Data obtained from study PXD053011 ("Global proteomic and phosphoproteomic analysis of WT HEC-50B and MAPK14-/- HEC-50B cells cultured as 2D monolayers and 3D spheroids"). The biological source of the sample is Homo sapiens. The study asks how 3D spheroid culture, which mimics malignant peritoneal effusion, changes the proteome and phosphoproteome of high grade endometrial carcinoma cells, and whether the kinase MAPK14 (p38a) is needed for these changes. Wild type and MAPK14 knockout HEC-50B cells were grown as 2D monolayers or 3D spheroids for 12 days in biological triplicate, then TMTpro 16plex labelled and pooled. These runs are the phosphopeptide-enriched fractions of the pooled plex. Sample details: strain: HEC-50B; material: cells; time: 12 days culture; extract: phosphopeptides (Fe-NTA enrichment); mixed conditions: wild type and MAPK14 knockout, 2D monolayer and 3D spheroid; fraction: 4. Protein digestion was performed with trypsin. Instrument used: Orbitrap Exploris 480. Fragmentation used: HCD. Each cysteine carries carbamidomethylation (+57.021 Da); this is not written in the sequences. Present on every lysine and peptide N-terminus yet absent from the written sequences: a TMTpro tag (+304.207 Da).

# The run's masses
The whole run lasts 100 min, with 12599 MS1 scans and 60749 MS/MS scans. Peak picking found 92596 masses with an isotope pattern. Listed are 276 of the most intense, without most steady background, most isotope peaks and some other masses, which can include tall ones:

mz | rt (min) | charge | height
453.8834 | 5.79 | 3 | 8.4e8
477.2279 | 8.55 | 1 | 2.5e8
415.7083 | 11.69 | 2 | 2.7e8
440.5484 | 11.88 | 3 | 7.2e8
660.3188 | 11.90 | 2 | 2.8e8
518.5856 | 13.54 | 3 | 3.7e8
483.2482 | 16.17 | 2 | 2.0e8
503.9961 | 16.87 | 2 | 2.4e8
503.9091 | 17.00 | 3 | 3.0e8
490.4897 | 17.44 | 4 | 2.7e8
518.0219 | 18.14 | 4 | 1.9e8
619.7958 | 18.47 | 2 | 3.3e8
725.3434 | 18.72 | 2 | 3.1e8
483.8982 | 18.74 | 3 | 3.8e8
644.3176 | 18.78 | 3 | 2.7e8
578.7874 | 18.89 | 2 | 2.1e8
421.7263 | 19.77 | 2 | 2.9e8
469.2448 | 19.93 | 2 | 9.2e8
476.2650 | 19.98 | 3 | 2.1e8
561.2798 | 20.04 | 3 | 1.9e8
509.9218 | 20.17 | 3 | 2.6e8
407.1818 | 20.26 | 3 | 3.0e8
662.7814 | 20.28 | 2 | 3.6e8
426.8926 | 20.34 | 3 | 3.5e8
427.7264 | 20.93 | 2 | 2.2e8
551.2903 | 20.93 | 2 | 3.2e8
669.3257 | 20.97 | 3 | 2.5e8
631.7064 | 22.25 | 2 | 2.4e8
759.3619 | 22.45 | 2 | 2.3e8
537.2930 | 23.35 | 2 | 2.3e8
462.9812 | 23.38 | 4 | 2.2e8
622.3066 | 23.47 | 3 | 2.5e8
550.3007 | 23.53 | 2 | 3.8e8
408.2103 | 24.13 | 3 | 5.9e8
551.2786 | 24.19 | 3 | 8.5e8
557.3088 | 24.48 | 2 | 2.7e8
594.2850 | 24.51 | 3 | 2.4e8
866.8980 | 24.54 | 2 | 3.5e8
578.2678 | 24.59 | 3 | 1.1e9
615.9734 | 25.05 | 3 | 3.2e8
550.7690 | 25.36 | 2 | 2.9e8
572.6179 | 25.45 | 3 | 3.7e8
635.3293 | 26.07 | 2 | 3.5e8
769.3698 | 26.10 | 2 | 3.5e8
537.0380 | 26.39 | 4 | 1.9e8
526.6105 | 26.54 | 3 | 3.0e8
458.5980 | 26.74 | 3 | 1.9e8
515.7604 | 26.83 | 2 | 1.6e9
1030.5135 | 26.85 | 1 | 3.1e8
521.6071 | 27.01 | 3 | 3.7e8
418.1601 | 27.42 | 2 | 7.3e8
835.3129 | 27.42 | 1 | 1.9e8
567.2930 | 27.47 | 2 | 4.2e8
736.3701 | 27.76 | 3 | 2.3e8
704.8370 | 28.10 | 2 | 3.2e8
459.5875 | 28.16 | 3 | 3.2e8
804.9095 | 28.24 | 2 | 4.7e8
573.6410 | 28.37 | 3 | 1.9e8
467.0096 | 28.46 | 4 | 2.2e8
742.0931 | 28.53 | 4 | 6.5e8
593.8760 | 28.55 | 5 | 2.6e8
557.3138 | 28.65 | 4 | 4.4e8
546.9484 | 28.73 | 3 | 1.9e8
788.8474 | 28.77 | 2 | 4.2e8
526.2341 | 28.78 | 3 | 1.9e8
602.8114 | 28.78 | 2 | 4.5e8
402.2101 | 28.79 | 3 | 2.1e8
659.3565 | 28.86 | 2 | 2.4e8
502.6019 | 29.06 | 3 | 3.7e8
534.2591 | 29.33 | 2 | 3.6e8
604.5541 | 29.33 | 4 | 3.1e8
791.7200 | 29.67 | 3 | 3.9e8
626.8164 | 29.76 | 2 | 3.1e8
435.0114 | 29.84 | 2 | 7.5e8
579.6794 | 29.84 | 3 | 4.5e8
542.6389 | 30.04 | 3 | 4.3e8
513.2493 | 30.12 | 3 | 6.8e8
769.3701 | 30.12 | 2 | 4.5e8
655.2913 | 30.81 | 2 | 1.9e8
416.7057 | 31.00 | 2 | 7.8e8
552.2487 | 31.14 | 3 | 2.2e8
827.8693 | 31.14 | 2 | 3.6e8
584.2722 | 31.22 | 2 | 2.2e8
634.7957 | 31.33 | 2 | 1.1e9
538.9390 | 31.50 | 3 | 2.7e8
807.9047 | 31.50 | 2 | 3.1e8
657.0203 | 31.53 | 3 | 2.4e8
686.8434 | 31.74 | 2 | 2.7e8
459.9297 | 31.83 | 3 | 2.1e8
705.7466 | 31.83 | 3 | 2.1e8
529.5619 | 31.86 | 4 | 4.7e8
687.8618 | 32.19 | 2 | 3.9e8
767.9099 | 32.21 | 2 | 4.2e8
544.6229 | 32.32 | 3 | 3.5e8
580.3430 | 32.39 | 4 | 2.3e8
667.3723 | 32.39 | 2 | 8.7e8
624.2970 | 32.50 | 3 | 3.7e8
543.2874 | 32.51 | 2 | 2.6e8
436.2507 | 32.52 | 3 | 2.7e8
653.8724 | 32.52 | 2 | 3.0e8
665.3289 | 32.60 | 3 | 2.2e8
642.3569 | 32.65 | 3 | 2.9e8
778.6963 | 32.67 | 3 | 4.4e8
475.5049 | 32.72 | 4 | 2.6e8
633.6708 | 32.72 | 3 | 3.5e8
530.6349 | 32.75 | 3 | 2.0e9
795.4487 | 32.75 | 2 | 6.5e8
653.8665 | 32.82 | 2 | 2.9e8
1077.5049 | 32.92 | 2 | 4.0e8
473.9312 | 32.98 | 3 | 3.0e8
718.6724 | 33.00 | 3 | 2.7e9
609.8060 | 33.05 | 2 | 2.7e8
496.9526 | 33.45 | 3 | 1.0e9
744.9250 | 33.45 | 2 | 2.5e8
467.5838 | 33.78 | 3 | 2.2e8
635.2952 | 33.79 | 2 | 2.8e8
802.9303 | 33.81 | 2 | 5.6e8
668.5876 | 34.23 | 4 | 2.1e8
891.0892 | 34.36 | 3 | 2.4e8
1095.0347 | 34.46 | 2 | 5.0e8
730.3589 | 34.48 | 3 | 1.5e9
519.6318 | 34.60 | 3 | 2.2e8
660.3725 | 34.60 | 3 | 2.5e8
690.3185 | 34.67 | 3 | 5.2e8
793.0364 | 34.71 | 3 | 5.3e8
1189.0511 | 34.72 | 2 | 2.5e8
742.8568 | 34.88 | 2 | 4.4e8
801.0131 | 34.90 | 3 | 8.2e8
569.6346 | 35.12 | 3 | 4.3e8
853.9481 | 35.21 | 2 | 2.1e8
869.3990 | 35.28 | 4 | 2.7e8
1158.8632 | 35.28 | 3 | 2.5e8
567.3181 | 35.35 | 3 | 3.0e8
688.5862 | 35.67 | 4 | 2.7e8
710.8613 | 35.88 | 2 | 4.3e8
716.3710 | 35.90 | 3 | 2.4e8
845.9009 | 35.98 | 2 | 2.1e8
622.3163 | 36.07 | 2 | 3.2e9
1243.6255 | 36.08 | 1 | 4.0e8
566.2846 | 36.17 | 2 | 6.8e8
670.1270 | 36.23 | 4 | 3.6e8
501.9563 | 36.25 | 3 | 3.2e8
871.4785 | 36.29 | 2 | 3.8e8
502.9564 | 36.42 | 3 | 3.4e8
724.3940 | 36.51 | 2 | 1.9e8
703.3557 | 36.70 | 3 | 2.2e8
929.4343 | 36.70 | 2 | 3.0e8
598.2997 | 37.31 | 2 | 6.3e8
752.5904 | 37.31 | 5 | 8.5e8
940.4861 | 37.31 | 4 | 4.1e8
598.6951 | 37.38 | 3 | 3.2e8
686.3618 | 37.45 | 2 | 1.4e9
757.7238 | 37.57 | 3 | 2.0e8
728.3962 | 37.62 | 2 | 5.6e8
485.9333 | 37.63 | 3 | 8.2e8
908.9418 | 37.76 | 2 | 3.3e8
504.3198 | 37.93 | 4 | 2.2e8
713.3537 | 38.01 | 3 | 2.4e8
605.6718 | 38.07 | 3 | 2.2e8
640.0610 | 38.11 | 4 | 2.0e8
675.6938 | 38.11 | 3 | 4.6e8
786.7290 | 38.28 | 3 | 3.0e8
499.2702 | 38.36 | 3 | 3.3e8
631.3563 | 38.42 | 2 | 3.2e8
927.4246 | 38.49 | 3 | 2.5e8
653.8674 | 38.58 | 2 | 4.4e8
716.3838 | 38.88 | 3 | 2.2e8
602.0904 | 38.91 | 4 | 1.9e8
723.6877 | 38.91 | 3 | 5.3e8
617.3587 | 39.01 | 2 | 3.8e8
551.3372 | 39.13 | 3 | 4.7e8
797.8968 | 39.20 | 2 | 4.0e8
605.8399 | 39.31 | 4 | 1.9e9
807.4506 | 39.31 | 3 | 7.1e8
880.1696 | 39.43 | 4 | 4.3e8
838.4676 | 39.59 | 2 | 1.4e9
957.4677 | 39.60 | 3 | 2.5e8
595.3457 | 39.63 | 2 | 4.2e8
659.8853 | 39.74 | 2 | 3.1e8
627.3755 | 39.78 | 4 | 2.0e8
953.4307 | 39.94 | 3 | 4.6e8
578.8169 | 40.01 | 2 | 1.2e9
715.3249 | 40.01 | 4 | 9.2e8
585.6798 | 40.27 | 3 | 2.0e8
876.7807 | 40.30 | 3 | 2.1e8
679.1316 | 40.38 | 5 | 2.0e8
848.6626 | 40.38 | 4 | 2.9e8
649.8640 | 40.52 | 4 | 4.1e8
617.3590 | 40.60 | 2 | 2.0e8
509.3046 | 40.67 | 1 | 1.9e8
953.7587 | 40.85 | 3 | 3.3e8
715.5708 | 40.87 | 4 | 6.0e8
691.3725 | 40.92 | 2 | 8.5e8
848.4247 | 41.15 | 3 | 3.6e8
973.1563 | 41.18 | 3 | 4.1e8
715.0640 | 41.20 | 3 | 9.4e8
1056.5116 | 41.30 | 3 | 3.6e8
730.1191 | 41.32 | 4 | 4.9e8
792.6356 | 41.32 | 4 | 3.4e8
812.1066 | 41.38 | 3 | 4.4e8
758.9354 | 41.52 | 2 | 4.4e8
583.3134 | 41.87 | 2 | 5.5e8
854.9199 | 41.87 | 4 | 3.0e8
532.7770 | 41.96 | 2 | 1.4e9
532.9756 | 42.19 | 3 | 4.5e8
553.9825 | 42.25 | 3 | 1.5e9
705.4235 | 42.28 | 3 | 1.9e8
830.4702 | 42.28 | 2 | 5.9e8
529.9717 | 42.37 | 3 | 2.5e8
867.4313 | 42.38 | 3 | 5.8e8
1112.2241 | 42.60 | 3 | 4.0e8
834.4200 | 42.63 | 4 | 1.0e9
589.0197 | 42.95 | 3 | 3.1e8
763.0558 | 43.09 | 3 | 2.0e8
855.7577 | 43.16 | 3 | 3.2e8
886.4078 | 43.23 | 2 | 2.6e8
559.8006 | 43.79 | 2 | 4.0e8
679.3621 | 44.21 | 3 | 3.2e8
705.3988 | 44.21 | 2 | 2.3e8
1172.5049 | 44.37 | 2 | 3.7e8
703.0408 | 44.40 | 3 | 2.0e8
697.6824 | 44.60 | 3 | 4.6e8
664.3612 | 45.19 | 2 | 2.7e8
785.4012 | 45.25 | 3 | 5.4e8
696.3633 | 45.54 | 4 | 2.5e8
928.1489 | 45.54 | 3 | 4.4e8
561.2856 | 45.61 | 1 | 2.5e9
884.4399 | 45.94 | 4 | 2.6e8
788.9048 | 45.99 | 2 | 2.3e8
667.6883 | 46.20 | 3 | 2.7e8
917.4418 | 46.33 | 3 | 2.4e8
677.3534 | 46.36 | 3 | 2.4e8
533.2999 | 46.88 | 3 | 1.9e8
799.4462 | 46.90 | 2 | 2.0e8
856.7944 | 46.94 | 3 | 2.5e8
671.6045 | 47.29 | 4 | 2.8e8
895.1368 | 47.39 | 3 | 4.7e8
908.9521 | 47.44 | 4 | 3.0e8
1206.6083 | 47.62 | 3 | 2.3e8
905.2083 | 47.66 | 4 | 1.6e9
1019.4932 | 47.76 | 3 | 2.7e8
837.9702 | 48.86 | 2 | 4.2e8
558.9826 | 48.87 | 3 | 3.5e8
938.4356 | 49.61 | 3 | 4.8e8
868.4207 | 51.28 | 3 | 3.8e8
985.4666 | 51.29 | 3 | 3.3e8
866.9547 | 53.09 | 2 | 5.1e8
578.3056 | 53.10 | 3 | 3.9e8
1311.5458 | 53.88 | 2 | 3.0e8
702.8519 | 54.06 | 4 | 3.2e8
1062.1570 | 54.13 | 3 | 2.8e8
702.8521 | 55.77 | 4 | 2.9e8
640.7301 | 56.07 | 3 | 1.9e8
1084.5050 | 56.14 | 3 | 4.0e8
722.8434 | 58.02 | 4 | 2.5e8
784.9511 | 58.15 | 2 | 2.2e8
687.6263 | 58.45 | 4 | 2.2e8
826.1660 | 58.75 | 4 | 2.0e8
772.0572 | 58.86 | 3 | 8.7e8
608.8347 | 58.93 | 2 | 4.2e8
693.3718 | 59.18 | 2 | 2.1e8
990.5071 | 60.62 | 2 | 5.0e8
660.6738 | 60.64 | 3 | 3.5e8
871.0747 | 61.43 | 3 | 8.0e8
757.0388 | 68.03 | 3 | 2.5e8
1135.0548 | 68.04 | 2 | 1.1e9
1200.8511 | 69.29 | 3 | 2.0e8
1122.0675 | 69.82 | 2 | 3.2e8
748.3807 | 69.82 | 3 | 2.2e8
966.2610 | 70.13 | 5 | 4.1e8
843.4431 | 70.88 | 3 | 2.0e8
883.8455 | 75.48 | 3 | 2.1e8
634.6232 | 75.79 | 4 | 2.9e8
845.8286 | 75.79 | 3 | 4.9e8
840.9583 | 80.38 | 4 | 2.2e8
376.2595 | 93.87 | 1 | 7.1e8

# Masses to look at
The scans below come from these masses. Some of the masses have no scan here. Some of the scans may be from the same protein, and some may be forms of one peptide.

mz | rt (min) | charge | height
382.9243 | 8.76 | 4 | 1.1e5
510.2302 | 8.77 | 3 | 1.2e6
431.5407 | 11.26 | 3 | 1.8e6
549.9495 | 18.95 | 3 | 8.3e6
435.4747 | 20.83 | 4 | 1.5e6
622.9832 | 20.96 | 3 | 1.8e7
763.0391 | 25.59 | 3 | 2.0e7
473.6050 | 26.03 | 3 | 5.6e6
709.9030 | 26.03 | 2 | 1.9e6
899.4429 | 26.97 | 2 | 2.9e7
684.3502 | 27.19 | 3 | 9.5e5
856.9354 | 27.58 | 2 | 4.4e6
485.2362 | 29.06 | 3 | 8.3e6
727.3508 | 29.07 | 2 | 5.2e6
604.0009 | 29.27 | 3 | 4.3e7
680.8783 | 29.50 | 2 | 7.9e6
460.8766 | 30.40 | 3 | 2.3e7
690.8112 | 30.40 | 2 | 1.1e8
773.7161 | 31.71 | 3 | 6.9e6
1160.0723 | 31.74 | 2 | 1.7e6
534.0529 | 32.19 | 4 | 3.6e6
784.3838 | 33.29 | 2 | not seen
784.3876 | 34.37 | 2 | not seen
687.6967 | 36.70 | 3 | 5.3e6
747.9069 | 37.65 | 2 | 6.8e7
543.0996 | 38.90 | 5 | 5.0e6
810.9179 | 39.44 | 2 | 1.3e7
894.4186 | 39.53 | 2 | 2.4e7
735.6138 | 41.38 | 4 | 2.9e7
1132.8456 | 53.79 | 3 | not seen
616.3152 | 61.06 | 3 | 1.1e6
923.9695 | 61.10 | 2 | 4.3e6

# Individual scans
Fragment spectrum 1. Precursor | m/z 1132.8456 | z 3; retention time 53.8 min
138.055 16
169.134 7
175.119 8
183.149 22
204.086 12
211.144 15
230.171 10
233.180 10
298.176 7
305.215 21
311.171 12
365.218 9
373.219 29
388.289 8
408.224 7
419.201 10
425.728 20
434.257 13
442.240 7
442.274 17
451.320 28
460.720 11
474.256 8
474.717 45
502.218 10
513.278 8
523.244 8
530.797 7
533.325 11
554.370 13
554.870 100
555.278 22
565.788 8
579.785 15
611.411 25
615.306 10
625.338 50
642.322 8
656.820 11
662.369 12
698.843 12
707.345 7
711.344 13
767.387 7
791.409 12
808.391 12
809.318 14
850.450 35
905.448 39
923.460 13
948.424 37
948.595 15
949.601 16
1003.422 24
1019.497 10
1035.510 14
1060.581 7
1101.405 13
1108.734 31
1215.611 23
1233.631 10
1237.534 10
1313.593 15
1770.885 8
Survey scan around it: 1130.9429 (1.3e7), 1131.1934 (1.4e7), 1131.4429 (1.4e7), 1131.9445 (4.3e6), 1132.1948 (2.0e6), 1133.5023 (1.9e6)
Matches:
#1 HGGS[+79.9663]PQPLATTPLSQEPVNPPS[+79.9663]EAS[+79.9663]PTR [moderate, 75%]
#2 HGGS[+79.9663]PQPLAT[+79.9663]TPLSQEPVNPPSEAS[+79.9663]PTR [very low, 10%]
#3 HGGS[+79.9663]PQPLATT[+79.9663]PLSQEPVNPPSEAS[+79.9663]PTR [very low, 5%]
The site of the modification is ambiguous.
Peak identities (best match): 175.119 -> y1 | 373.219 -> y3 | 1101.405 -> y9 | 442.274 -> b1 | 948.424 -> b6 | 474.717 -> b6^2 | 523.244 -> b7^2 | 579.785 -> b8^2 | 615.306 -> b9^2 | 442.240 -> y4-98 | 513.278 -> y5-98 | 642.322 -> y6-98 | 809.318 -> y7-98 | 1003.422 -> y9-98 | 502.218 -> y9-98^2 | 1313.593 -> y12-98 | 625.338 -> b4-98 | 850.450 -> b6-98 | 425.728 -> b6-98^2 | 474.256 -> b7-98^2 | 1060.581 -> b8-98 | 530.797 -> b8-98^2 | 656.820 -> b10-18^2 | 707.345 -> b11-18^2 | 298.176 -> internal PLS | 311.171 -> internal PVN | 408.224 -> internal PVNP | 555.278 -> internal PLSQE | 305.215 -> cleaved tag

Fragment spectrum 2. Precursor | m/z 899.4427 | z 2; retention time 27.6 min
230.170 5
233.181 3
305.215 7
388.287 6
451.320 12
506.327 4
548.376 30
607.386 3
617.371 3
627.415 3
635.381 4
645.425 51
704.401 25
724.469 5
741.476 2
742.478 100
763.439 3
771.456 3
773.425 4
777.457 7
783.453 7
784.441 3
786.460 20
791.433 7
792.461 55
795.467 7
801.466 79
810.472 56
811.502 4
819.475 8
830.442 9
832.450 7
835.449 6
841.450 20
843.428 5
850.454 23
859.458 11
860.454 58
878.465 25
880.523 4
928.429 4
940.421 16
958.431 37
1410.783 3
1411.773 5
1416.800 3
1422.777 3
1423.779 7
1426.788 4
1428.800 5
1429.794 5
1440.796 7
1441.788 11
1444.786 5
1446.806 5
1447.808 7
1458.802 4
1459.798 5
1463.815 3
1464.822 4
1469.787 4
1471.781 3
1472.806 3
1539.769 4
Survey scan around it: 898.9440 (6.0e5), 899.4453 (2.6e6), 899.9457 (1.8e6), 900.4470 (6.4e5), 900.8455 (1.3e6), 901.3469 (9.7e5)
Matches:
#1 SRSSS[+79.9663]S[+79.9663]PPPK [low, 50%]
#2 SRSS[+79.9663]SS[+79.9663]PPPK [very low, 35%]
#3 S[+79.9663]RSSSS[+79.9663]PPPK [very low, 5%]
The site of the modification is ambiguous.
Peak identities (best match): 451.320 -> y1 | 548.376 -> y2 | 645.425 -> y3 | 742.478 -> y4 | 635.381 -> b3 | 627.415 -> y3-18 | 724.469 -> y4-18 | 811.502 -> y5-98 | 617.371 -> b3-18 | 704.401 -> b4-18 | 791.433 -> b5-98 | 958.431 -> b6-98 | 607.386 -> a3 | 850.454 -> precursor-98^2 | 305.215 -> cleaved tag

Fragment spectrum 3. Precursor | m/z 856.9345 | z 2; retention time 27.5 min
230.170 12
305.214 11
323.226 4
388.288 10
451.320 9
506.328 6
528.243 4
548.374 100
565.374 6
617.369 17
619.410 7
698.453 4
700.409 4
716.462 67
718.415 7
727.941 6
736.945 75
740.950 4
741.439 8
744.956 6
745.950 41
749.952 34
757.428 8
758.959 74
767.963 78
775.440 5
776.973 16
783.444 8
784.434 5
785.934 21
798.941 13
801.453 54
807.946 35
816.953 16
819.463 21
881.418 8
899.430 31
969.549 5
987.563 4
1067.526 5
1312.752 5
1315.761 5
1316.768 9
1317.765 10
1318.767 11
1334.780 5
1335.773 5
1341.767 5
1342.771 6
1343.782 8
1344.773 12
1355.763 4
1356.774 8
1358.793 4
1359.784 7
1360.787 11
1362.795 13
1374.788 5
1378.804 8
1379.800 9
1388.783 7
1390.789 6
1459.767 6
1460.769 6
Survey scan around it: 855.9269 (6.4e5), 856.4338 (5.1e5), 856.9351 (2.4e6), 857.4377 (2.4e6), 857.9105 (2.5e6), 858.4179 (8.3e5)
Matches:
#1 SRS[+79.9663]TT[+79.9663]PAPK [low, 45%]
#2 S[+79.9663]RSTT[+79.9663]PAPK [low, 40%]
#3 SRST[+79.9663]T[+79.9663]PAPK [very low, 10%]
The site of the modification is ambiguous.
Peak identities (best match): 451.320 -> y1 | 548.374 -> y2 | 619.410 -> y3 | 716.462 -> y4 | 698.453 -> y4-18 | 617.369 -> b3-98 | 718.415 -> b4-98 | 899.430 -> b5-98 | 1067.526 -> b7-98 | 807.946 -> precursor-98^2 | 305.214 -> cleaved tag

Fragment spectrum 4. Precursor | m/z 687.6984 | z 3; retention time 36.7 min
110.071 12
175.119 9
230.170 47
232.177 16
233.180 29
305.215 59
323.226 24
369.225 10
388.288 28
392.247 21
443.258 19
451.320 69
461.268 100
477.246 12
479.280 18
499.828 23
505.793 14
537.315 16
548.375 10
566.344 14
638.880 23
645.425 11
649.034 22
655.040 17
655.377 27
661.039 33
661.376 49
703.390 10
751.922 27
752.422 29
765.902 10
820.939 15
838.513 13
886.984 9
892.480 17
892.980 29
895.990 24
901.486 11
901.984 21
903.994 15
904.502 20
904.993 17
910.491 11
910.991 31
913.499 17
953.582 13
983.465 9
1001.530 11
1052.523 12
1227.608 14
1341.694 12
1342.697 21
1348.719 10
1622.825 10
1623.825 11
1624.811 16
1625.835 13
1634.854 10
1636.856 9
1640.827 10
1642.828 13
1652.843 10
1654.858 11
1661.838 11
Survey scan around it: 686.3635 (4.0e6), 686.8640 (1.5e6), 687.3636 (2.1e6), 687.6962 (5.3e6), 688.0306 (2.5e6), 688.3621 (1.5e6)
Matches:
#1 SS[+79.9663]PYEDKDK [very high, 98%]
Peak identities: 451.320 -> y1 | 566.344 -> y2 | 499.828 -> y3^2 | 703.390 -> y6^2 | 751.922 -> y7^2 | 392.247 -> b1 | 461.268 -> b2-98 | 655.040 -> precursor-98^3 | 1052.523 -> internal PYEDKD | 305.215 -> cleaved tag | 655.377 -> precursor-98^3+i | 752.422 -> y7^2+i

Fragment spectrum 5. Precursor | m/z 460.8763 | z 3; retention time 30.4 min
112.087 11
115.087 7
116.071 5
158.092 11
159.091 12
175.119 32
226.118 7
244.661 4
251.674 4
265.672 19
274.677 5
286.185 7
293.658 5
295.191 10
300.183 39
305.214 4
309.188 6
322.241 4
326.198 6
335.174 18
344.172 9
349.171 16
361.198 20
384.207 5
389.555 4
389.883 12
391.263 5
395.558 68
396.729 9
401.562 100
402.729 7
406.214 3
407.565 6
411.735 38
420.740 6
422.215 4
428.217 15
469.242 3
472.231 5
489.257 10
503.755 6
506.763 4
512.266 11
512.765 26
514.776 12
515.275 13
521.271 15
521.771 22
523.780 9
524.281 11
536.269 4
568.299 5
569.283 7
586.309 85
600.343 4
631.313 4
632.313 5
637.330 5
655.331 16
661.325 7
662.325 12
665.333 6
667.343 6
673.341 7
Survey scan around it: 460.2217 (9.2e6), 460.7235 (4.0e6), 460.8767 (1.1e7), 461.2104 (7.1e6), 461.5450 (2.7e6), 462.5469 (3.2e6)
Matches:
#1 S[+79.9663]RS[+79.9663]PQWR [very high, 99%]
Peak identities: 175.119 -> y1 | 361.198 -> y2 | 489.257 -> y3 | 586.309 -> y4 | 293.658 -> y4^2 | 158.092 -> y1-17 | 344.172 -> y2-17 | 472.231 -> y3-17 | 568.299 -> y4-18 | 569.283 -> y4-17 | 655.331 -> y5-98 | 265.672 -> b2-98^2 | 349.171 -> b3-98^2 | 428.217 -> precursor-98^3 | 112.087 -> imm(R-17) | 159.091 -> imm(W) | 305.214 -> cleaved tag

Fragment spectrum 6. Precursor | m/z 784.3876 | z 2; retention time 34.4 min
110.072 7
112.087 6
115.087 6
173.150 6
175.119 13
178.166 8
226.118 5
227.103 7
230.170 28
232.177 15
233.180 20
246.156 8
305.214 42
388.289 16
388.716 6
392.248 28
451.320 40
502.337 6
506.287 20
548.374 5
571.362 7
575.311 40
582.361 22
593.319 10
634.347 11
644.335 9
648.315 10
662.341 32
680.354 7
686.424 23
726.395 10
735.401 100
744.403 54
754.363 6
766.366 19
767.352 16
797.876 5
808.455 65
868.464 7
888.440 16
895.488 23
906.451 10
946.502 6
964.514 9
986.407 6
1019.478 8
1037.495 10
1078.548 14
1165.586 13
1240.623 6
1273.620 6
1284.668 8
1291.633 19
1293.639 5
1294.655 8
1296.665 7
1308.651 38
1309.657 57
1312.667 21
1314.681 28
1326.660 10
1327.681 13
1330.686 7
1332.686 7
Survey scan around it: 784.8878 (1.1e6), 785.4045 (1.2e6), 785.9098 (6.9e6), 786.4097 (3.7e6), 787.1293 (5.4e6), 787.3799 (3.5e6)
Matches:
#1 SNSS[+79.9663]PEMK [low, 50%]
#2 SNS[+79.9663]SPEMK [low, 50%]
The site of the modification is ambiguous.
Peak identities (best match): 451.320 -> y1 | 582.361 -> y2 | 808.455 -> y4 | 392.248 -> b1 | 506.287 -> b2 | 593.319 -> b3 | 986.407 -> b6 | 964.514 -> y6-98 | 1078.548 -> y7-98 | 575.311 -> b3-18 | 662.341 -> b4-98 | 888.440 -> b6-98 | 1019.478 -> b7-98 | 735.401 -> precursor-98^2 | 305.214 -> cleaved tag

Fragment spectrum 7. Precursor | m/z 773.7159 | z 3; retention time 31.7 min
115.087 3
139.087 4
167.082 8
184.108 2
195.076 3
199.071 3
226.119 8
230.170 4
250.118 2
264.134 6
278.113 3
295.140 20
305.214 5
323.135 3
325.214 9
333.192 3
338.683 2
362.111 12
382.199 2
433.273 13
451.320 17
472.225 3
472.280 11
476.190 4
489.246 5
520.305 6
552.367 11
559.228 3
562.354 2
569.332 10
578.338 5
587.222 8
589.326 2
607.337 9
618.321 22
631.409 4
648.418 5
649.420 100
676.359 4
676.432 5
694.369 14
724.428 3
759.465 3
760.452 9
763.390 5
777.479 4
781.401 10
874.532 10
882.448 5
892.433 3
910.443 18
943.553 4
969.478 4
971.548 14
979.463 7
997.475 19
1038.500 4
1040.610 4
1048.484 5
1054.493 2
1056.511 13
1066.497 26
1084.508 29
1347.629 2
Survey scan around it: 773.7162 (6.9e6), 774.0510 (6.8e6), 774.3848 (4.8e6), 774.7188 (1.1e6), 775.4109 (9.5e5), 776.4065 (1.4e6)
Matches:
#1 QSSSSESSPPS[+79.9663]PQPTK [very high, 99%]
Peak identities: 451.320 -> y1 | 552.367 -> y2 | 649.420 -> y3 | 325.214 -> y3^2 | 777.479 -> y4 | 874.532 -> y5 | 618.321 -> y8^2 | 433.273 -> b1 | 520.305 -> b2 | 607.337 -> b3 | 694.369 -> b4 | 781.401 -> b5 | 910.443 -> b6 | 997.475 -> b7 | 1084.508 -> b8 | 631.409 -> y3-18 | 759.465 -> y4-18 | 760.452 -> y4-17 | 943.553 -> y6-98 | 472.280 -> y6-98^2 | 1040.610 -> y7-98 | 569.332 -> y8-98^2 | 589.326 -> b3-18 | 676.359 -> b4-18 | 763.390 -> b5-18 | 892.433 -> b6-18 | 979.463 -> b7-18 | 1066.497 -> b8-18 | 1347.629 -> b11-98 | 882.448 -> a6 | 969.478 -> a7 | 1056.511 -> a8 | 226.119 -> internal PQ | 362.111 -> internal PPS[+79.9663] | 587.222 -> internal PPS[+79.9663]PQ | 305.214 -> cleaved tag

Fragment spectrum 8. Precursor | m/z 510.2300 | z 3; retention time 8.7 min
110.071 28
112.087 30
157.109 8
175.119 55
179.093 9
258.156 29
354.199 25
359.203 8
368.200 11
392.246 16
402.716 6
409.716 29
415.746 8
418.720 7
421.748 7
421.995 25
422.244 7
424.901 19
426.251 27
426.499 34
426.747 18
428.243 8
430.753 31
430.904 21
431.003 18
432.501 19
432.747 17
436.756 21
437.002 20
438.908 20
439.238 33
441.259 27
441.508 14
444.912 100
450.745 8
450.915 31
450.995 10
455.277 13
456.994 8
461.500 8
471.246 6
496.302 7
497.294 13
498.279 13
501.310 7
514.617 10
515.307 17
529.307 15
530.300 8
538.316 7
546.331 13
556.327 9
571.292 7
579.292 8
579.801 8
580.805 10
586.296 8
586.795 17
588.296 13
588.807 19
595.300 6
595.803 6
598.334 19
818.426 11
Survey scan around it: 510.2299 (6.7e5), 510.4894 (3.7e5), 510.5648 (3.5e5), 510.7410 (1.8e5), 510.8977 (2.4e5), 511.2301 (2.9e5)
Matches:
#1 SHS[+79.9663]HT[+79.9663]PSRR [high, 95%]
Peak identities: 175.119 -> y1 | 515.307 -> y4 | 258.156 -> y4^2 | 392.246 -> b1 | 529.307 -> b2 | 157.109 -> y1-18 | 497.294 -> y4-18 | 498.279 -> y4-17 | 368.200 -> b4-98^2 | 501.310 -> a2 | 110.071 -> imm(H) | 112.087 -> imm(R-17)

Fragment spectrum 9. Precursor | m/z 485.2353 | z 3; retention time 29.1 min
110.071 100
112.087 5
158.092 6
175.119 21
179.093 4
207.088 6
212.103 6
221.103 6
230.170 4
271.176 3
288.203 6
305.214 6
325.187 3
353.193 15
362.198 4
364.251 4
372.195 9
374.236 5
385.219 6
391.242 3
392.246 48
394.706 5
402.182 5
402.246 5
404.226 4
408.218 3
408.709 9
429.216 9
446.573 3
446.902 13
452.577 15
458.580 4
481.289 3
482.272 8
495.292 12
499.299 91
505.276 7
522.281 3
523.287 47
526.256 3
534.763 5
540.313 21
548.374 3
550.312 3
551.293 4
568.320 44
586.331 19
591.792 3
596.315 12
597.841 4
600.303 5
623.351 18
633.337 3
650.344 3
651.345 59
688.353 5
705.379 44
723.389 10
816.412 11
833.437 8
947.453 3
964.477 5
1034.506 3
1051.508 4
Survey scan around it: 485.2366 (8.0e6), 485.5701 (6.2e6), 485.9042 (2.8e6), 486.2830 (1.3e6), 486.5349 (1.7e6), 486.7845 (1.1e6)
Matches:
#1 SMQHS[+79.9663]PNLR [very high, 99%]
Peak identities: 175.119 -> y1 | 288.203 -> y2 | 402.246 -> y3 | 499.299 -> y4 | 402.182 -> y6^2 | 392.246 -> b1 | 523.287 -> b2 | 651.345 -> b3 | 394.706 -> b4^2 | 158.092 -> y1-17 | 271.176 -> y2-17 | 385.219 -> y3-17 | 481.289 -> y4-18 | 482.272 -> y4-17 | 568.320 -> y5-98 | 705.379 -> y6-98 | 353.193 -> y6-98^2 | 833.437 -> y7-98 | 964.477 -> y8-98 | 505.276 -> b2-18 | 633.337 -> b3-18 | 429.216 -> b5-98^2 | 534.763 -> b7-98^2 | 364.251 -> a1 | 495.292 -> a2 | 623.351 -> a3 | 452.577 -> precursor-98^3 | 212.103 -> internal PN | 325.187 -> internal PNL | 110.071 -> imm(H) | 112.087 -> imm(R-17) | 305.214 -> cleaved tag

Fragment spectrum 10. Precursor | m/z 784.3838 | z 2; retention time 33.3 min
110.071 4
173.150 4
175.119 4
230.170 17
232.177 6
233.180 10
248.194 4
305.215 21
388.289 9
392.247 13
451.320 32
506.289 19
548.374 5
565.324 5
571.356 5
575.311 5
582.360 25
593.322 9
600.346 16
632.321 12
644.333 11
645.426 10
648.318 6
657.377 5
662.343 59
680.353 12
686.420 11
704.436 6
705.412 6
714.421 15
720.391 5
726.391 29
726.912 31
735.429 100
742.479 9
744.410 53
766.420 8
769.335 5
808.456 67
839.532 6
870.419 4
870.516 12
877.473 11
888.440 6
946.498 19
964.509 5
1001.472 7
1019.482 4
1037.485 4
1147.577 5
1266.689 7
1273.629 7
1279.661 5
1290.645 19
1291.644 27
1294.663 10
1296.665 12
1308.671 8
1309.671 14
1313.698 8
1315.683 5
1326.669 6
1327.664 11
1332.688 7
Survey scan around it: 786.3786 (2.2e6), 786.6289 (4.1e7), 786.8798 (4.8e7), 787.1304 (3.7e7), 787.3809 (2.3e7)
Matches:
#1 SNSS[+79.9663]PEMK [high, 90%]
Peak identities: 451.320 -> y1 | 582.360 -> y2 | 808.456 -> y4 | 392.247 -> b1 | 506.289 -> b2 | 593.322 -> b3 | 877.473 -> y5-98 | 964.509 -> y6-98 | 575.311 -> b3-18 | 662.343 -> b4-98 | 888.440 -> b6-98 | 1019.482 -> b7-98 | 565.324 -> a3 | 305.215 -> cleaved tag

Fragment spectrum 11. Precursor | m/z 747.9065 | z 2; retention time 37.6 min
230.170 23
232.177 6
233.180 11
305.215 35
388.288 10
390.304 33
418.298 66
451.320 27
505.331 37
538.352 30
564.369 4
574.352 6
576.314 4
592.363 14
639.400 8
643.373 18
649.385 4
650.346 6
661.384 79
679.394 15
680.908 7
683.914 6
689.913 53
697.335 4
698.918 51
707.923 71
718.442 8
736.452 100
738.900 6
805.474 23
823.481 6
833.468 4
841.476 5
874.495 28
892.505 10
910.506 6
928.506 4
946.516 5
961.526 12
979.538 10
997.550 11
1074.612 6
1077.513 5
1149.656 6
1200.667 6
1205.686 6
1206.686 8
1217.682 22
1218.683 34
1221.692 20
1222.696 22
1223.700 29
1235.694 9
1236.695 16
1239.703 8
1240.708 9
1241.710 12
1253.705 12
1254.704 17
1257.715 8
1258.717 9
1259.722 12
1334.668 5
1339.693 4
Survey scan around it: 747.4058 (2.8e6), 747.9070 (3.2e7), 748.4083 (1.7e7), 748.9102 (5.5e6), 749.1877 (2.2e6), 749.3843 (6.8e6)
Matches:
#1 ISSS[+79.9663]PTSK [very high, 98%]
Peak identities: 451.320 -> y1 | 538.352 -> y2 | 639.400 -> y3 | 736.452 -> y4 | 1077.513 -> y7 | 418.298 -> b1 | 505.331 -> b2 | 592.363 -> b3 | 718.442 -> y4-18 | 805.474 -> y5-98 | 892.505 -> y6-98 | 979.538 -> y7-98 | 574.352 -> b3-18 | 661.384 -> b4-98 | 946.516 -> b7-98 | 390.304 -> a1 | 564.369 -> a3 | 698.918 -> precursor-98^2 | 738.900 -> precursor-18^2 | 305.215 -> cleaved tag

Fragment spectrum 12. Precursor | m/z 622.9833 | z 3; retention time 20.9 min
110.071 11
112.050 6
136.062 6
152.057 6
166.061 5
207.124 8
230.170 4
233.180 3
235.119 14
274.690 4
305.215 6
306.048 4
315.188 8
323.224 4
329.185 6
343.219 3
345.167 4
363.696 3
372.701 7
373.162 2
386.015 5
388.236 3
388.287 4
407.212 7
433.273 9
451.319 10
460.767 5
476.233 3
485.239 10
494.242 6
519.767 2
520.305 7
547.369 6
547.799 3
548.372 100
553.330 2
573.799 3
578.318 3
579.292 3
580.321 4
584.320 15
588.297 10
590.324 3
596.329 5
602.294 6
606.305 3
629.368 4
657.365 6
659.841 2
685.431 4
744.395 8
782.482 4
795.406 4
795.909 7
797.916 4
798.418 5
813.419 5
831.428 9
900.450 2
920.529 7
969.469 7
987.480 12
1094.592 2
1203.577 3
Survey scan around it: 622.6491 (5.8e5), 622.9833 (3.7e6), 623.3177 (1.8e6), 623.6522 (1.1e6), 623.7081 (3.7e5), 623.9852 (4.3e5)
Matches:
#1 QSHSSSS[+79.9663]PHPK [moderate, 65%]
#2 QSHSS[+79.9663]SSPHPK [very low, 20%]
#3 QSHSSS[+79.9663]SPHPK [very low, 10%]
The site of the modification is ambiguous.
Peak identities (best match): 451.319 -> y1 | 548.372 -> y2 | 274.690 -> y2^2 | 685.431 -> y3 | 343.219 -> y3^2 | 782.482 -> y4 | 433.273 -> b1 | 520.305 -> b2 | 657.365 -> b3 | 329.185 -> b3^2 | 744.395 -> b4 | 372.701 -> b4^2 | 831.428 -> b5 | 363.696 -> b4-18^2 | 813.419 -> b5-18 | 407.212 -> b5-18^2 | 900.450 -> b6-18 | 987.480 -> b7-98 | 494.242 -> b7-98^2 | 629.368 -> a3 | 590.324 -> precursor-98^3 | 207.124 -> internal PH-28 | 235.119 -> internal PH | 110.071 -> imm(H) | 305.215 -> cleaved tag

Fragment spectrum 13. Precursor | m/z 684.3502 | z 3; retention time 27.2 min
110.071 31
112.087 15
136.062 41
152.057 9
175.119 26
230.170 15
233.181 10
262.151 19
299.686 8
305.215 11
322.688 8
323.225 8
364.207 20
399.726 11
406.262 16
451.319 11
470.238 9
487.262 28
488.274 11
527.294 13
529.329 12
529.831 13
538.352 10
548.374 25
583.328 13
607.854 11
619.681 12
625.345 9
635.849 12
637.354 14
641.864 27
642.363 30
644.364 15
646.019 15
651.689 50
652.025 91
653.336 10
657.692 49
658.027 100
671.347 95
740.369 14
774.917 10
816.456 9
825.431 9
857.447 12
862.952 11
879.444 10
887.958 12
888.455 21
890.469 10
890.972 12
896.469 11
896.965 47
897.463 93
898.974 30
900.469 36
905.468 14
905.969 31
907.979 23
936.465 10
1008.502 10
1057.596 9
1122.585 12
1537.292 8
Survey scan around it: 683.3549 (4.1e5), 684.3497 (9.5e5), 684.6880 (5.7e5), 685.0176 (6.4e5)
Matches:
#1 THTTALAGRS[+79.9663]PSPASGR [very high, 98%]
Peak identities: 175.119 -> y1 | 487.262 -> y5 | 671.347 -> y7 | 406.262 -> b1 | 644.364 -> b3 | 322.688 -> b3^2 | 816.456 -> b5 | 1057.596 -> b8 | 470.238 -> y5-17 | 653.336 -> y7-18 | 740.369 -> y8-98 | 896.469 -> y9-98 | 364.207 -> b4-18^2 | 399.726 -> b5-18^2 | 641.864 -> b10-98^2 | 651.689 -> precursor-98^3 | 110.071 -> imm(H) | 112.087 -> imm(R-17) | 305.215 -> cleaved tag | 642.363 -> b10-98^2+i | 652.025 -> precursor-98^3+i

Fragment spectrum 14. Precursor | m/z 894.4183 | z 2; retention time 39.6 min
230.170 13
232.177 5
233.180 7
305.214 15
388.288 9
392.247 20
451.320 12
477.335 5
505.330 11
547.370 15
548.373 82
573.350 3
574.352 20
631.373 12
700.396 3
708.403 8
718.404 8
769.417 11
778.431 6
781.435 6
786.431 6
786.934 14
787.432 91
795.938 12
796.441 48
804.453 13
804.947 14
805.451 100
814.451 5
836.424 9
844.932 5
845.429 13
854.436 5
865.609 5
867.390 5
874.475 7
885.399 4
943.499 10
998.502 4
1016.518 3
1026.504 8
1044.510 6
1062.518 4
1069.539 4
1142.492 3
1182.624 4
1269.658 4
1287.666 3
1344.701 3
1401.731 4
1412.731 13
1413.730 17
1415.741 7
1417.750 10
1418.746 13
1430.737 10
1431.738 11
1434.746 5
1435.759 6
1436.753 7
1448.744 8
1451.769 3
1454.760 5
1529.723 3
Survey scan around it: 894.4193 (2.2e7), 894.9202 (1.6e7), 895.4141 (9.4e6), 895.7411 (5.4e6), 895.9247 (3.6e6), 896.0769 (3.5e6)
Matches:
#1 SLS[+79.9663]GSS[+79.9663]PCPK [high, 90%]
#2 SLSGS[+79.9663]S[+79.9663]PCPK [very low, 10%]
The site of the modification is ambiguous.
Peak identities (best match): 451.320 -> y1 | 548.373 -> y2 | 708.403 -> y3 | 805.451 -> y4 | 392.247 -> b1 | 505.330 -> b2 | 874.475 -> y5-98 | 574.352 -> b3-98 | 631.373 -> b4-98 | 718.404 -> b5-98 | 1142.492 -> b8-98 | 477.335 -> a2 | 845.429 -> precursor-98^2 | 305.214 -> cleaved tag

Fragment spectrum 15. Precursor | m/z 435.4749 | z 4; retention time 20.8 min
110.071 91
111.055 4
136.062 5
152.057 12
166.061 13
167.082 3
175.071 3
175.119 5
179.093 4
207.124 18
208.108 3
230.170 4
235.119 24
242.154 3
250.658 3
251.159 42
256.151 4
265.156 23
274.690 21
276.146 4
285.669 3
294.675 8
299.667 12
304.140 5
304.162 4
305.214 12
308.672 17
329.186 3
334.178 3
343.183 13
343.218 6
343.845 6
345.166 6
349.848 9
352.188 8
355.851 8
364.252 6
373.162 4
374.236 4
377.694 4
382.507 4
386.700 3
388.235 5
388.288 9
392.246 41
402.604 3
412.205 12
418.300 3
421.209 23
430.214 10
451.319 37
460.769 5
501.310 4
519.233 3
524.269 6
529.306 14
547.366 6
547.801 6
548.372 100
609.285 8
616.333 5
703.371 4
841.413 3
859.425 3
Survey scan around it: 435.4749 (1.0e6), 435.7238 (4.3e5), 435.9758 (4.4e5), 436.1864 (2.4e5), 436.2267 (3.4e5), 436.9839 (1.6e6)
Matches:
#1 SHSSS[+79.9663]SPHPK [low, 50%]
#2 SHSSSS[+79.9663]PHPK [low, 40%]
#3 SHSS[+79.9663]SSPHPK [very low, 5%]
The site of the modification is ambiguous.
Peak identities (best match): 451.319 -> y1 | 548.372 -> y2 | 274.690 -> y2^2 | 343.218 -> y3^2 | 392.246 -> b1 | 529.306 -> b2 | 265.156 -> b2^2 | 616.333 -> b3 | 308.672 -> b3^2 | 703.371 -> b4 | 352.188 -> b4^2 | 256.151 -> b2-18^2 | 299.667 -> b3-18^2 | 343.183 -> b4-18^2 | 386.700 -> b5-98^2 | 859.425 -> b6-98 | 430.214 -> b6-98^2 | 364.252 -> a1 | 501.310 -> a2 | 175.071 -> internal SS | 207.124 -> internal PH-28 | 235.119 -> internal PH | 110.071 -> imm(H) | 305.214 -> cleaved tag

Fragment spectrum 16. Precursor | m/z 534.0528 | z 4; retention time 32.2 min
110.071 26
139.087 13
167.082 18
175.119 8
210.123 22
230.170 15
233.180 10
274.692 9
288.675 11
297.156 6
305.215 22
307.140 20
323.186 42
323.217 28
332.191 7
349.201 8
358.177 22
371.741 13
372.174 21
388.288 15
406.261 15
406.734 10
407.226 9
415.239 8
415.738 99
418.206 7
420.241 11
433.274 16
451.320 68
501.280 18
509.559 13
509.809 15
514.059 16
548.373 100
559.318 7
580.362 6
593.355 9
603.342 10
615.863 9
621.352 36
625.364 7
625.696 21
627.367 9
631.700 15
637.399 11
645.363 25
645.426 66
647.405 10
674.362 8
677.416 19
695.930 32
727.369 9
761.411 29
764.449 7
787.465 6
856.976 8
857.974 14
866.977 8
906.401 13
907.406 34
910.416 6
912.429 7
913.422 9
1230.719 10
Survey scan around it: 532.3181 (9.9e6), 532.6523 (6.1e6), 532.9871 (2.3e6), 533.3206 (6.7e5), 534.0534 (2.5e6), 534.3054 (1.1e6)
Matches:
#1 DRS[+79.9663]PPKSPEK [very high, 99%]
Peak identities: 451.320 -> y1 | 580.362 -> y2 | 677.416 -> y3 | 764.449 -> y4 | 647.405 -> y6^2 | 695.930 -> y7^2 | 420.241 -> b1 | 288.675 -> b2^2 | 372.174 -> b3^2 | 559.318 -> b2-17 | 645.363 -> b3-98 | 323.186 -> b3-98^2 | 509.559 -> precursor-98^4 | 305.215 -> cleaved tag | 509.809 -> precursor-98^4+i

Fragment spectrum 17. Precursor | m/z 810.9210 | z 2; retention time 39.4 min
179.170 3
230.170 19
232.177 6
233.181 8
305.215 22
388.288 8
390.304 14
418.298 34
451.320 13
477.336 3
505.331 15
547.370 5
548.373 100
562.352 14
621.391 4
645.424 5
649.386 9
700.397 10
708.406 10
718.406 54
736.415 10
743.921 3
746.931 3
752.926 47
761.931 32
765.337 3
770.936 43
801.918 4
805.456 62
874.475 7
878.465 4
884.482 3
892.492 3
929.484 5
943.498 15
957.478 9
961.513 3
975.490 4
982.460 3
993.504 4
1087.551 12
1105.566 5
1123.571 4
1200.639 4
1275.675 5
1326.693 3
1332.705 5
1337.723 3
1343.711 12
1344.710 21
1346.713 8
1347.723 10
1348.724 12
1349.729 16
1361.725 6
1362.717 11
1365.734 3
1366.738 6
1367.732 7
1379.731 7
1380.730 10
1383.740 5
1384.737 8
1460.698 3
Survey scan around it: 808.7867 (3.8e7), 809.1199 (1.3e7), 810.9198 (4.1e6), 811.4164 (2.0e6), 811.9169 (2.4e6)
Relative to scan 14, this peptide measures about 166.99 Da lighter. Shared peaks include scan 14's y1, y2, y3 and y4.
Matches:
#1 LSGSS[+79.9663]PCPK [very high, 98%]
Peak identities: 451.320 -> y1 | 548.373 -> y2 | 708.406 -> y3 | 805.456 -> y4 | 418.298 -> b1 | 505.331 -> b2 | 562.352 -> b3 | 649.386 -> b4 | 874.475 -> y5-98 | 961.513 -> y6-98 | 1105.566 -> y8-98 | 718.406 -> b5-98 | 975.490 -> b7-98 | 390.304 -> a1 | 477.336 -> a2 | 621.391 -> a4 | 761.931 -> precursor-98^2 | 801.918 -> precursor-18^2 | 305.215 -> cleaved tag

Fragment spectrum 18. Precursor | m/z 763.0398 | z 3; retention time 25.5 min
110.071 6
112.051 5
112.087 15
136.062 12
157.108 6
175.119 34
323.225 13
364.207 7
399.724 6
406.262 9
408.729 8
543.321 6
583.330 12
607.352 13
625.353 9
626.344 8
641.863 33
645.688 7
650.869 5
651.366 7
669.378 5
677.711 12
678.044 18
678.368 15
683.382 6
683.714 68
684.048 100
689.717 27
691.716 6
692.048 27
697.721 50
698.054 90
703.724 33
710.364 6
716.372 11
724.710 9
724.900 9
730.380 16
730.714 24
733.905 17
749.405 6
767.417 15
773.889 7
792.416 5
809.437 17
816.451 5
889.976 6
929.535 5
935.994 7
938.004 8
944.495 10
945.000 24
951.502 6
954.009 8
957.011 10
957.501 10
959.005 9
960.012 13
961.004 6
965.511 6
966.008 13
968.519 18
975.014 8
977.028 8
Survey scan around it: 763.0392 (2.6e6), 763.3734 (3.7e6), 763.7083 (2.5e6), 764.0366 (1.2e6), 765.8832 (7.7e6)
Against scan 13, this peptide measures about 236.07 Da heavier. Recurring here: scan 13's b1, b5 and y1.
Matches:
#1 THTTALAGRS[+79.9663]PS[+79.9663]PASGRR [moderate, 70%]
#2 THTTALAGRS[+79.9663]PSPAS[+79.9663]GRR [very low, 15%]
#3 THTTALAGRSPS[+79.9663]PAS[+79.9663]GRR [very low, 5%]
The site of the modification is ambiguous.
Peak identities (best match): 175.119 -> y1 | 406.262 -> b1 | 543.321 -> b2 | 816.451 -> b5 | 408.729 -> b5^2 | 929.535 -> b6 | 607.352 -> b9^2 | 157.108 -> y1-18 | 625.353 -> y6-18 | 809.437 -> y8-98 | 364.207 -> b4-18^2 | 399.724 -> b5-18^2 | 641.863 -> b10-98^2 | 773.889 -> b12-98^2 | 730.380 -> precursor-98^3 | 110.071 -> imm(H) | 112.087 -> imm(R-17) | 730.714 -> precursor-98^3+i

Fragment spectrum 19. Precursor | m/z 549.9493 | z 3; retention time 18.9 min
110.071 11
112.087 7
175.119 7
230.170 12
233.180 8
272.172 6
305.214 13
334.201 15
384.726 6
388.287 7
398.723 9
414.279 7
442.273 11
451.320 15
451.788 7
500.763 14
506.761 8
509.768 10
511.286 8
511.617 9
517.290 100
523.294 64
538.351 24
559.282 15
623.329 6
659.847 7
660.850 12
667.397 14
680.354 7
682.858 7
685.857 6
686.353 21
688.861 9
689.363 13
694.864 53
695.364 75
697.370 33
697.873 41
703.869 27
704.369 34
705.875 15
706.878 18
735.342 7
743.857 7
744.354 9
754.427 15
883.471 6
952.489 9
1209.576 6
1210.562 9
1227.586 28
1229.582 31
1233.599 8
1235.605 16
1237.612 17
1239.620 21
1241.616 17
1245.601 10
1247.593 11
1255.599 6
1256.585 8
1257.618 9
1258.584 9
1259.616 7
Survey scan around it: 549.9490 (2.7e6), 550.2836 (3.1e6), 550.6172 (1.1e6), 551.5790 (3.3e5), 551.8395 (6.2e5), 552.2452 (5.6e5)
Matches:
#1 HRS[+79.9663]ESESK [very high, 98%]
Peak identities: 451.320 -> y1 | 538.351 -> y2 | 667.397 -> y3 | 334.201 -> y3^2 | 754.427 -> y4 | 883.471 -> y5 | 442.273 -> b1 | 952.489 -> y6-98 | 398.723 -> b4-98^2 | 506.761 -> b6-98^2 | 414.279 -> a1 | 517.290 -> precursor-98^3 | 110.071 -> imm(H) | 112.087 -> imm(R-17) | 305.214 -> cleaved tag

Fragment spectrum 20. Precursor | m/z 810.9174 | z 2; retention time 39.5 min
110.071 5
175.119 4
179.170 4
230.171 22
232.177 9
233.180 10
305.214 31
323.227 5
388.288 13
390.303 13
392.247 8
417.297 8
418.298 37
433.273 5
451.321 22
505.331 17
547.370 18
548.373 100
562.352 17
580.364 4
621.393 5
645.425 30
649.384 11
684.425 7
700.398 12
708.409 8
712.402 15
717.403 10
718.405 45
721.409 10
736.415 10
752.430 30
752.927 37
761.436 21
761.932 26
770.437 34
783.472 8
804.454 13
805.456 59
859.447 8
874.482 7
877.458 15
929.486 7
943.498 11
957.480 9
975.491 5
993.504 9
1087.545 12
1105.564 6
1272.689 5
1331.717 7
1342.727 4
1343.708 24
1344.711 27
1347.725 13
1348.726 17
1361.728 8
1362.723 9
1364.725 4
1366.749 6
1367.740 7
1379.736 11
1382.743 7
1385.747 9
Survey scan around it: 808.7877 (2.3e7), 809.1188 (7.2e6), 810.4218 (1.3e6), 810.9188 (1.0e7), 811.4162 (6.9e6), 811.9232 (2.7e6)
The same precursor as scan 17 and at about the same time. The peaks in common include that scan's b1, b2, b3, b4, y1, y2, y3 and y4.
Matches:
#1 LSGSS[+79.9663]PCPK [very high, 99%]
Peak identities: 451.321 -> y1 | 548.373 -> y2 | 708.409 -> y3 | 805.456 -> y4 | 418.298 -> b1 | 505.331 -> b2 | 562.352 -> b3 | 649.384 -> b4 | 874.482 -> y5-98 | 1105.564 -> y8-98 | 718.405 -> b5-98 | 975.491 -> b7-98 | 390.303 -> a1 | 621.393 -> a4 | 761.932 -> precursor-98^2 | 305.214 -> cleaved tag

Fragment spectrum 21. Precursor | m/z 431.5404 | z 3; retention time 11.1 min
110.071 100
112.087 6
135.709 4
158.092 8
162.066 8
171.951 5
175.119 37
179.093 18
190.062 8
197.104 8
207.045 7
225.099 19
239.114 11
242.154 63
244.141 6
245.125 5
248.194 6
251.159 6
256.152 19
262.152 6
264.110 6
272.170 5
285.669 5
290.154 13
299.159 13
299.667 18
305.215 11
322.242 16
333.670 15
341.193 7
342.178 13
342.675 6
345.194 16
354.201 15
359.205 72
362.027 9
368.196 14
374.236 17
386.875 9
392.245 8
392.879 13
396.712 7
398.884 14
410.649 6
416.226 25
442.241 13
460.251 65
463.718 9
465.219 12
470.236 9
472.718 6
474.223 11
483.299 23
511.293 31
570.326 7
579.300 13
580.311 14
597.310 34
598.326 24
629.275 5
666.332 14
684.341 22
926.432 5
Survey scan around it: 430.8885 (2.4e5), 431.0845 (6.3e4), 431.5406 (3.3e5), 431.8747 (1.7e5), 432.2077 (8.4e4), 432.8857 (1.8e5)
Matches:
#1 S[+79.9663]HSHTPSR [high, 95%]
#2 SHS[+79.9663]HTPSR [very low, 5%]
The site of the modification is ambiguous.
Peak identities (best match): 175.119 -> y1 | 262.152 -> y2 | 359.205 -> y3 | 460.251 -> y4 | 597.310 -> y5 | 299.159 -> y5^2 | 684.341 -> y6 | 342.675 -> y6^2 | 158.092 -> y1-17 | 244.141 -> y2-18 | 245.125 -> y2-17 | 341.193 -> y3-18 | 342.178 -> y3-17 | 442.241 -> y4-18 | 579.300 -> y5-18 | 290.154 -> y5-18^2 | 666.332 -> y6-18 | 333.670 -> y6-18^2 | 511.293 -> b2-98 | 256.152 -> b2-98^2 | 598.326 -> b3-98 | 299.667 -> b3-98^2 | 368.196 -> b4-98^2 | 398.884 -> precursor-98^3 | 197.104 -> internal HS-28 | 225.099 -> internal HS | 239.114 -> internal HT | 110.071 -> imm(H) | 112.087 -> imm(R-17) | 305.215 -> cleaved tag

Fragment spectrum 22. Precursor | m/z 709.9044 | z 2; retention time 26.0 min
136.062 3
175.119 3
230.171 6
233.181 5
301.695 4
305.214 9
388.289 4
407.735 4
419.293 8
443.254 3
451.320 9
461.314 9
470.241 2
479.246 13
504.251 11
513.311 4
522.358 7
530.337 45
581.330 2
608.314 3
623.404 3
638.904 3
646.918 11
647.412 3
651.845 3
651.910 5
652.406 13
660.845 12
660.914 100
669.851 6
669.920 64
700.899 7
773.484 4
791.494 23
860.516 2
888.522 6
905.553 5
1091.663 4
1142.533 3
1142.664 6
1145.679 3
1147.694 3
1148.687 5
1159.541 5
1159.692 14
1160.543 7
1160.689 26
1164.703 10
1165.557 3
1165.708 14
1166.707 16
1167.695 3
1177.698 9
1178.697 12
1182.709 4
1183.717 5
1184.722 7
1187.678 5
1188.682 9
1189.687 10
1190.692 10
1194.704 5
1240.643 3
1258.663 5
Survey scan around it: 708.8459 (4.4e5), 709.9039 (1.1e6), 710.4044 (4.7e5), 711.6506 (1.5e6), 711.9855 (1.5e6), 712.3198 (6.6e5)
Matches:
#1 RS[+79.9663]PATAK [very high, 99%]
Peak identities: 451.320 -> y1 | 522.358 -> y2 | 623.404 -> y3 | 791.494 -> y5 | 461.314 -> b1 | 773.484 -> y5-18 | 860.516 -> y6-98 | 530.337 -> b2-98 | 660.914 -> precursor-98^2 | 700.899 -> precursor-18^2 | 305.214 -> cleaved tag

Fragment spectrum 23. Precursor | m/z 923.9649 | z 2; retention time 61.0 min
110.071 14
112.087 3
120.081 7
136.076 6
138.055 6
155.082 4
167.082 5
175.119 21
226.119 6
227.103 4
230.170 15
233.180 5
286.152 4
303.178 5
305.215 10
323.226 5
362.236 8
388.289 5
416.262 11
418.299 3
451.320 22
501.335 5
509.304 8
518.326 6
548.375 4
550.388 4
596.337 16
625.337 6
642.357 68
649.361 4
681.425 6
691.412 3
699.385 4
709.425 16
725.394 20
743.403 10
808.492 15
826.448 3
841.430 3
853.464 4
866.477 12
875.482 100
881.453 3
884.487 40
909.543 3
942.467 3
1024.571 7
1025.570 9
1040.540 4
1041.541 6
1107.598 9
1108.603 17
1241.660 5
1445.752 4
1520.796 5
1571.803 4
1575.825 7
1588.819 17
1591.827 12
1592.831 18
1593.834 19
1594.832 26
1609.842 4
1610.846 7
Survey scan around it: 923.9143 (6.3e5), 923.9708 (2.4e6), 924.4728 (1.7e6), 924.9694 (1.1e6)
Matches:
#1 GFSIVTDT[+79.9663]PELQR [very high, 99%]
Peak identities: 175.119 -> y1 | 303.178 -> y2 | 416.262 -> y3 | 642.357 -> y5 | 362.236 -> b1 | 509.304 -> b2 | 596.337 -> b3 | 709.425 -> b4 | 808.492 -> b5 | 909.543 -> b6 | 1024.571 -> b7 | 286.152 -> y2-17 | 625.337 -> y5-17 | 725.394 -> y6-98 | 1040.540 -> y9-98 | 691.412 -> b4-18 | 1107.598 -> b8-98 | 681.425 -> a4 | 112.087 -> imm(R-17) | 120.081 -> imm(F) | 305.215 -> cleaved tag

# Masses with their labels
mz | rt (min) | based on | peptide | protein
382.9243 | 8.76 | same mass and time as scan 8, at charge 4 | SHS[+79.9663]HT[+79.9663]PSRR | SRRM2
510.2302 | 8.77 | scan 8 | SHS[+79.9663]HT[+79.9663]PSRR | SRRM2
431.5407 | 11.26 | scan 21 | S[+79.9663]HSHTPSR (site uncertain) | SRRM2
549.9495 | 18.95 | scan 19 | HRS[+79.9663]ESESK | SRRM2
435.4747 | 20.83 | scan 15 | SHSSS[+79.9663]SPHPK (site uncertain) | SRRM2
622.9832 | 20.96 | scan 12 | QSHSSSS[+79.9663]PHPK (site uncertain) | SRRM2
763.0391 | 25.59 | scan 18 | THTTALAGRS[+79.9663]PS[+79.9663]PASGRR (site uncertain) | SRRM2
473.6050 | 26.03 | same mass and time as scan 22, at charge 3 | RS[+79.9663]PATAK | SRRM2
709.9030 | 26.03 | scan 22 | RS[+79.9663]PATAK | SRRM2
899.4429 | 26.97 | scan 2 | SRSSS[+79.9663]S[+79.9663]PPPK (site uncertain) | SRRM2
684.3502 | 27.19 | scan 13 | THTTALAGRS[+79.9663]PSPASGR | SRRM2
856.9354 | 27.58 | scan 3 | SRS[+79.9663]TT[+79.9663]PAPK (site uncertain) | SRRM2
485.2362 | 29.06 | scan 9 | SMQHS[+79.9663]PNLR | NEBL (or a close relative)
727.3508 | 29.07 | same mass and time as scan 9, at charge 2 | SMQHS[+79.9663]PNLR | NEBL (or a close relative)
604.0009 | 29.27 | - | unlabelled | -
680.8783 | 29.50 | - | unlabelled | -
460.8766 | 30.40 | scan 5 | S[+79.9663]RS[+79.9663]PQWR | SRRM2
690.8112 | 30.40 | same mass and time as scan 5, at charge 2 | S[+79.9663]RS[+79.9663]PQWR | SRRM2
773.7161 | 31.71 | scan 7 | QSSSSESSPPS[+79.9663]PQPTK | SRRM2
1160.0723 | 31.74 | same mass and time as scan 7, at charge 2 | QSSSSESSPPS[+79.9663]PQPTK | SRRM2
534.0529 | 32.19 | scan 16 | DRS[+79.9663]PPKSPEK | SRRM2
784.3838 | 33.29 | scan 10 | SNSS[+79.9663]PEMK | SRRM2
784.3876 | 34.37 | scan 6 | SNSS[+79.9663]PEMK (site uncertain) | SRRM2
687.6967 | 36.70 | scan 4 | SS[+79.9663]PYEDKDK | SRRM2
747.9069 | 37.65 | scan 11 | ISSS[+79.9663]PTSK | SRRM2
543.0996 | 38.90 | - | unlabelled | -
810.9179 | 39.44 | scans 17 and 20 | LSGSS[+79.9663]PCPK | SRRM2
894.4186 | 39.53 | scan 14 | SLS[+79.9663]GSS[+79.9663]PCPK (site uncertain) | SRRM2
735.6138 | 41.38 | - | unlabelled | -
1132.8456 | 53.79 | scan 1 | HGGS[+79.9663]PQPLATTPLSQEPVNPPS[+79.9663]EAS[+79.9663]PTR (site uncertain) | SRRM2
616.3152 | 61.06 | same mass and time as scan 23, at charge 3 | GFSIVTDT[+79.9663]PELQR | NEBL
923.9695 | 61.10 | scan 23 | GFSIVTDT[+79.9663]PELQR | NEBL

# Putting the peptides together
- Scans 1, 2, 3, 4, 5, 6, 7, 8, 10, 11, 12, 13, 14, 15, 16, 17, 18, 19, 20, 21 and 22: 19 peptides of Serine/arginine repetitive matrix protein 2 (SRRM2, Q9UQ35). These scans cover residues 218-225, 248-256, 286-303, 332-340, 374-411, 414-429, 453-460, 472-480, 485-491, 508-514, 743-750, 778-787, 815-824 and 833-843 of its 2752 residues.
- Scans 9 and 23: 2 peptides of Isoform 2 of Nebulette (NEBL, O76041-2). These scans cover residues 97-109 and 205-213 of its 270 residues. 1 of the peptides could also come from a close relative.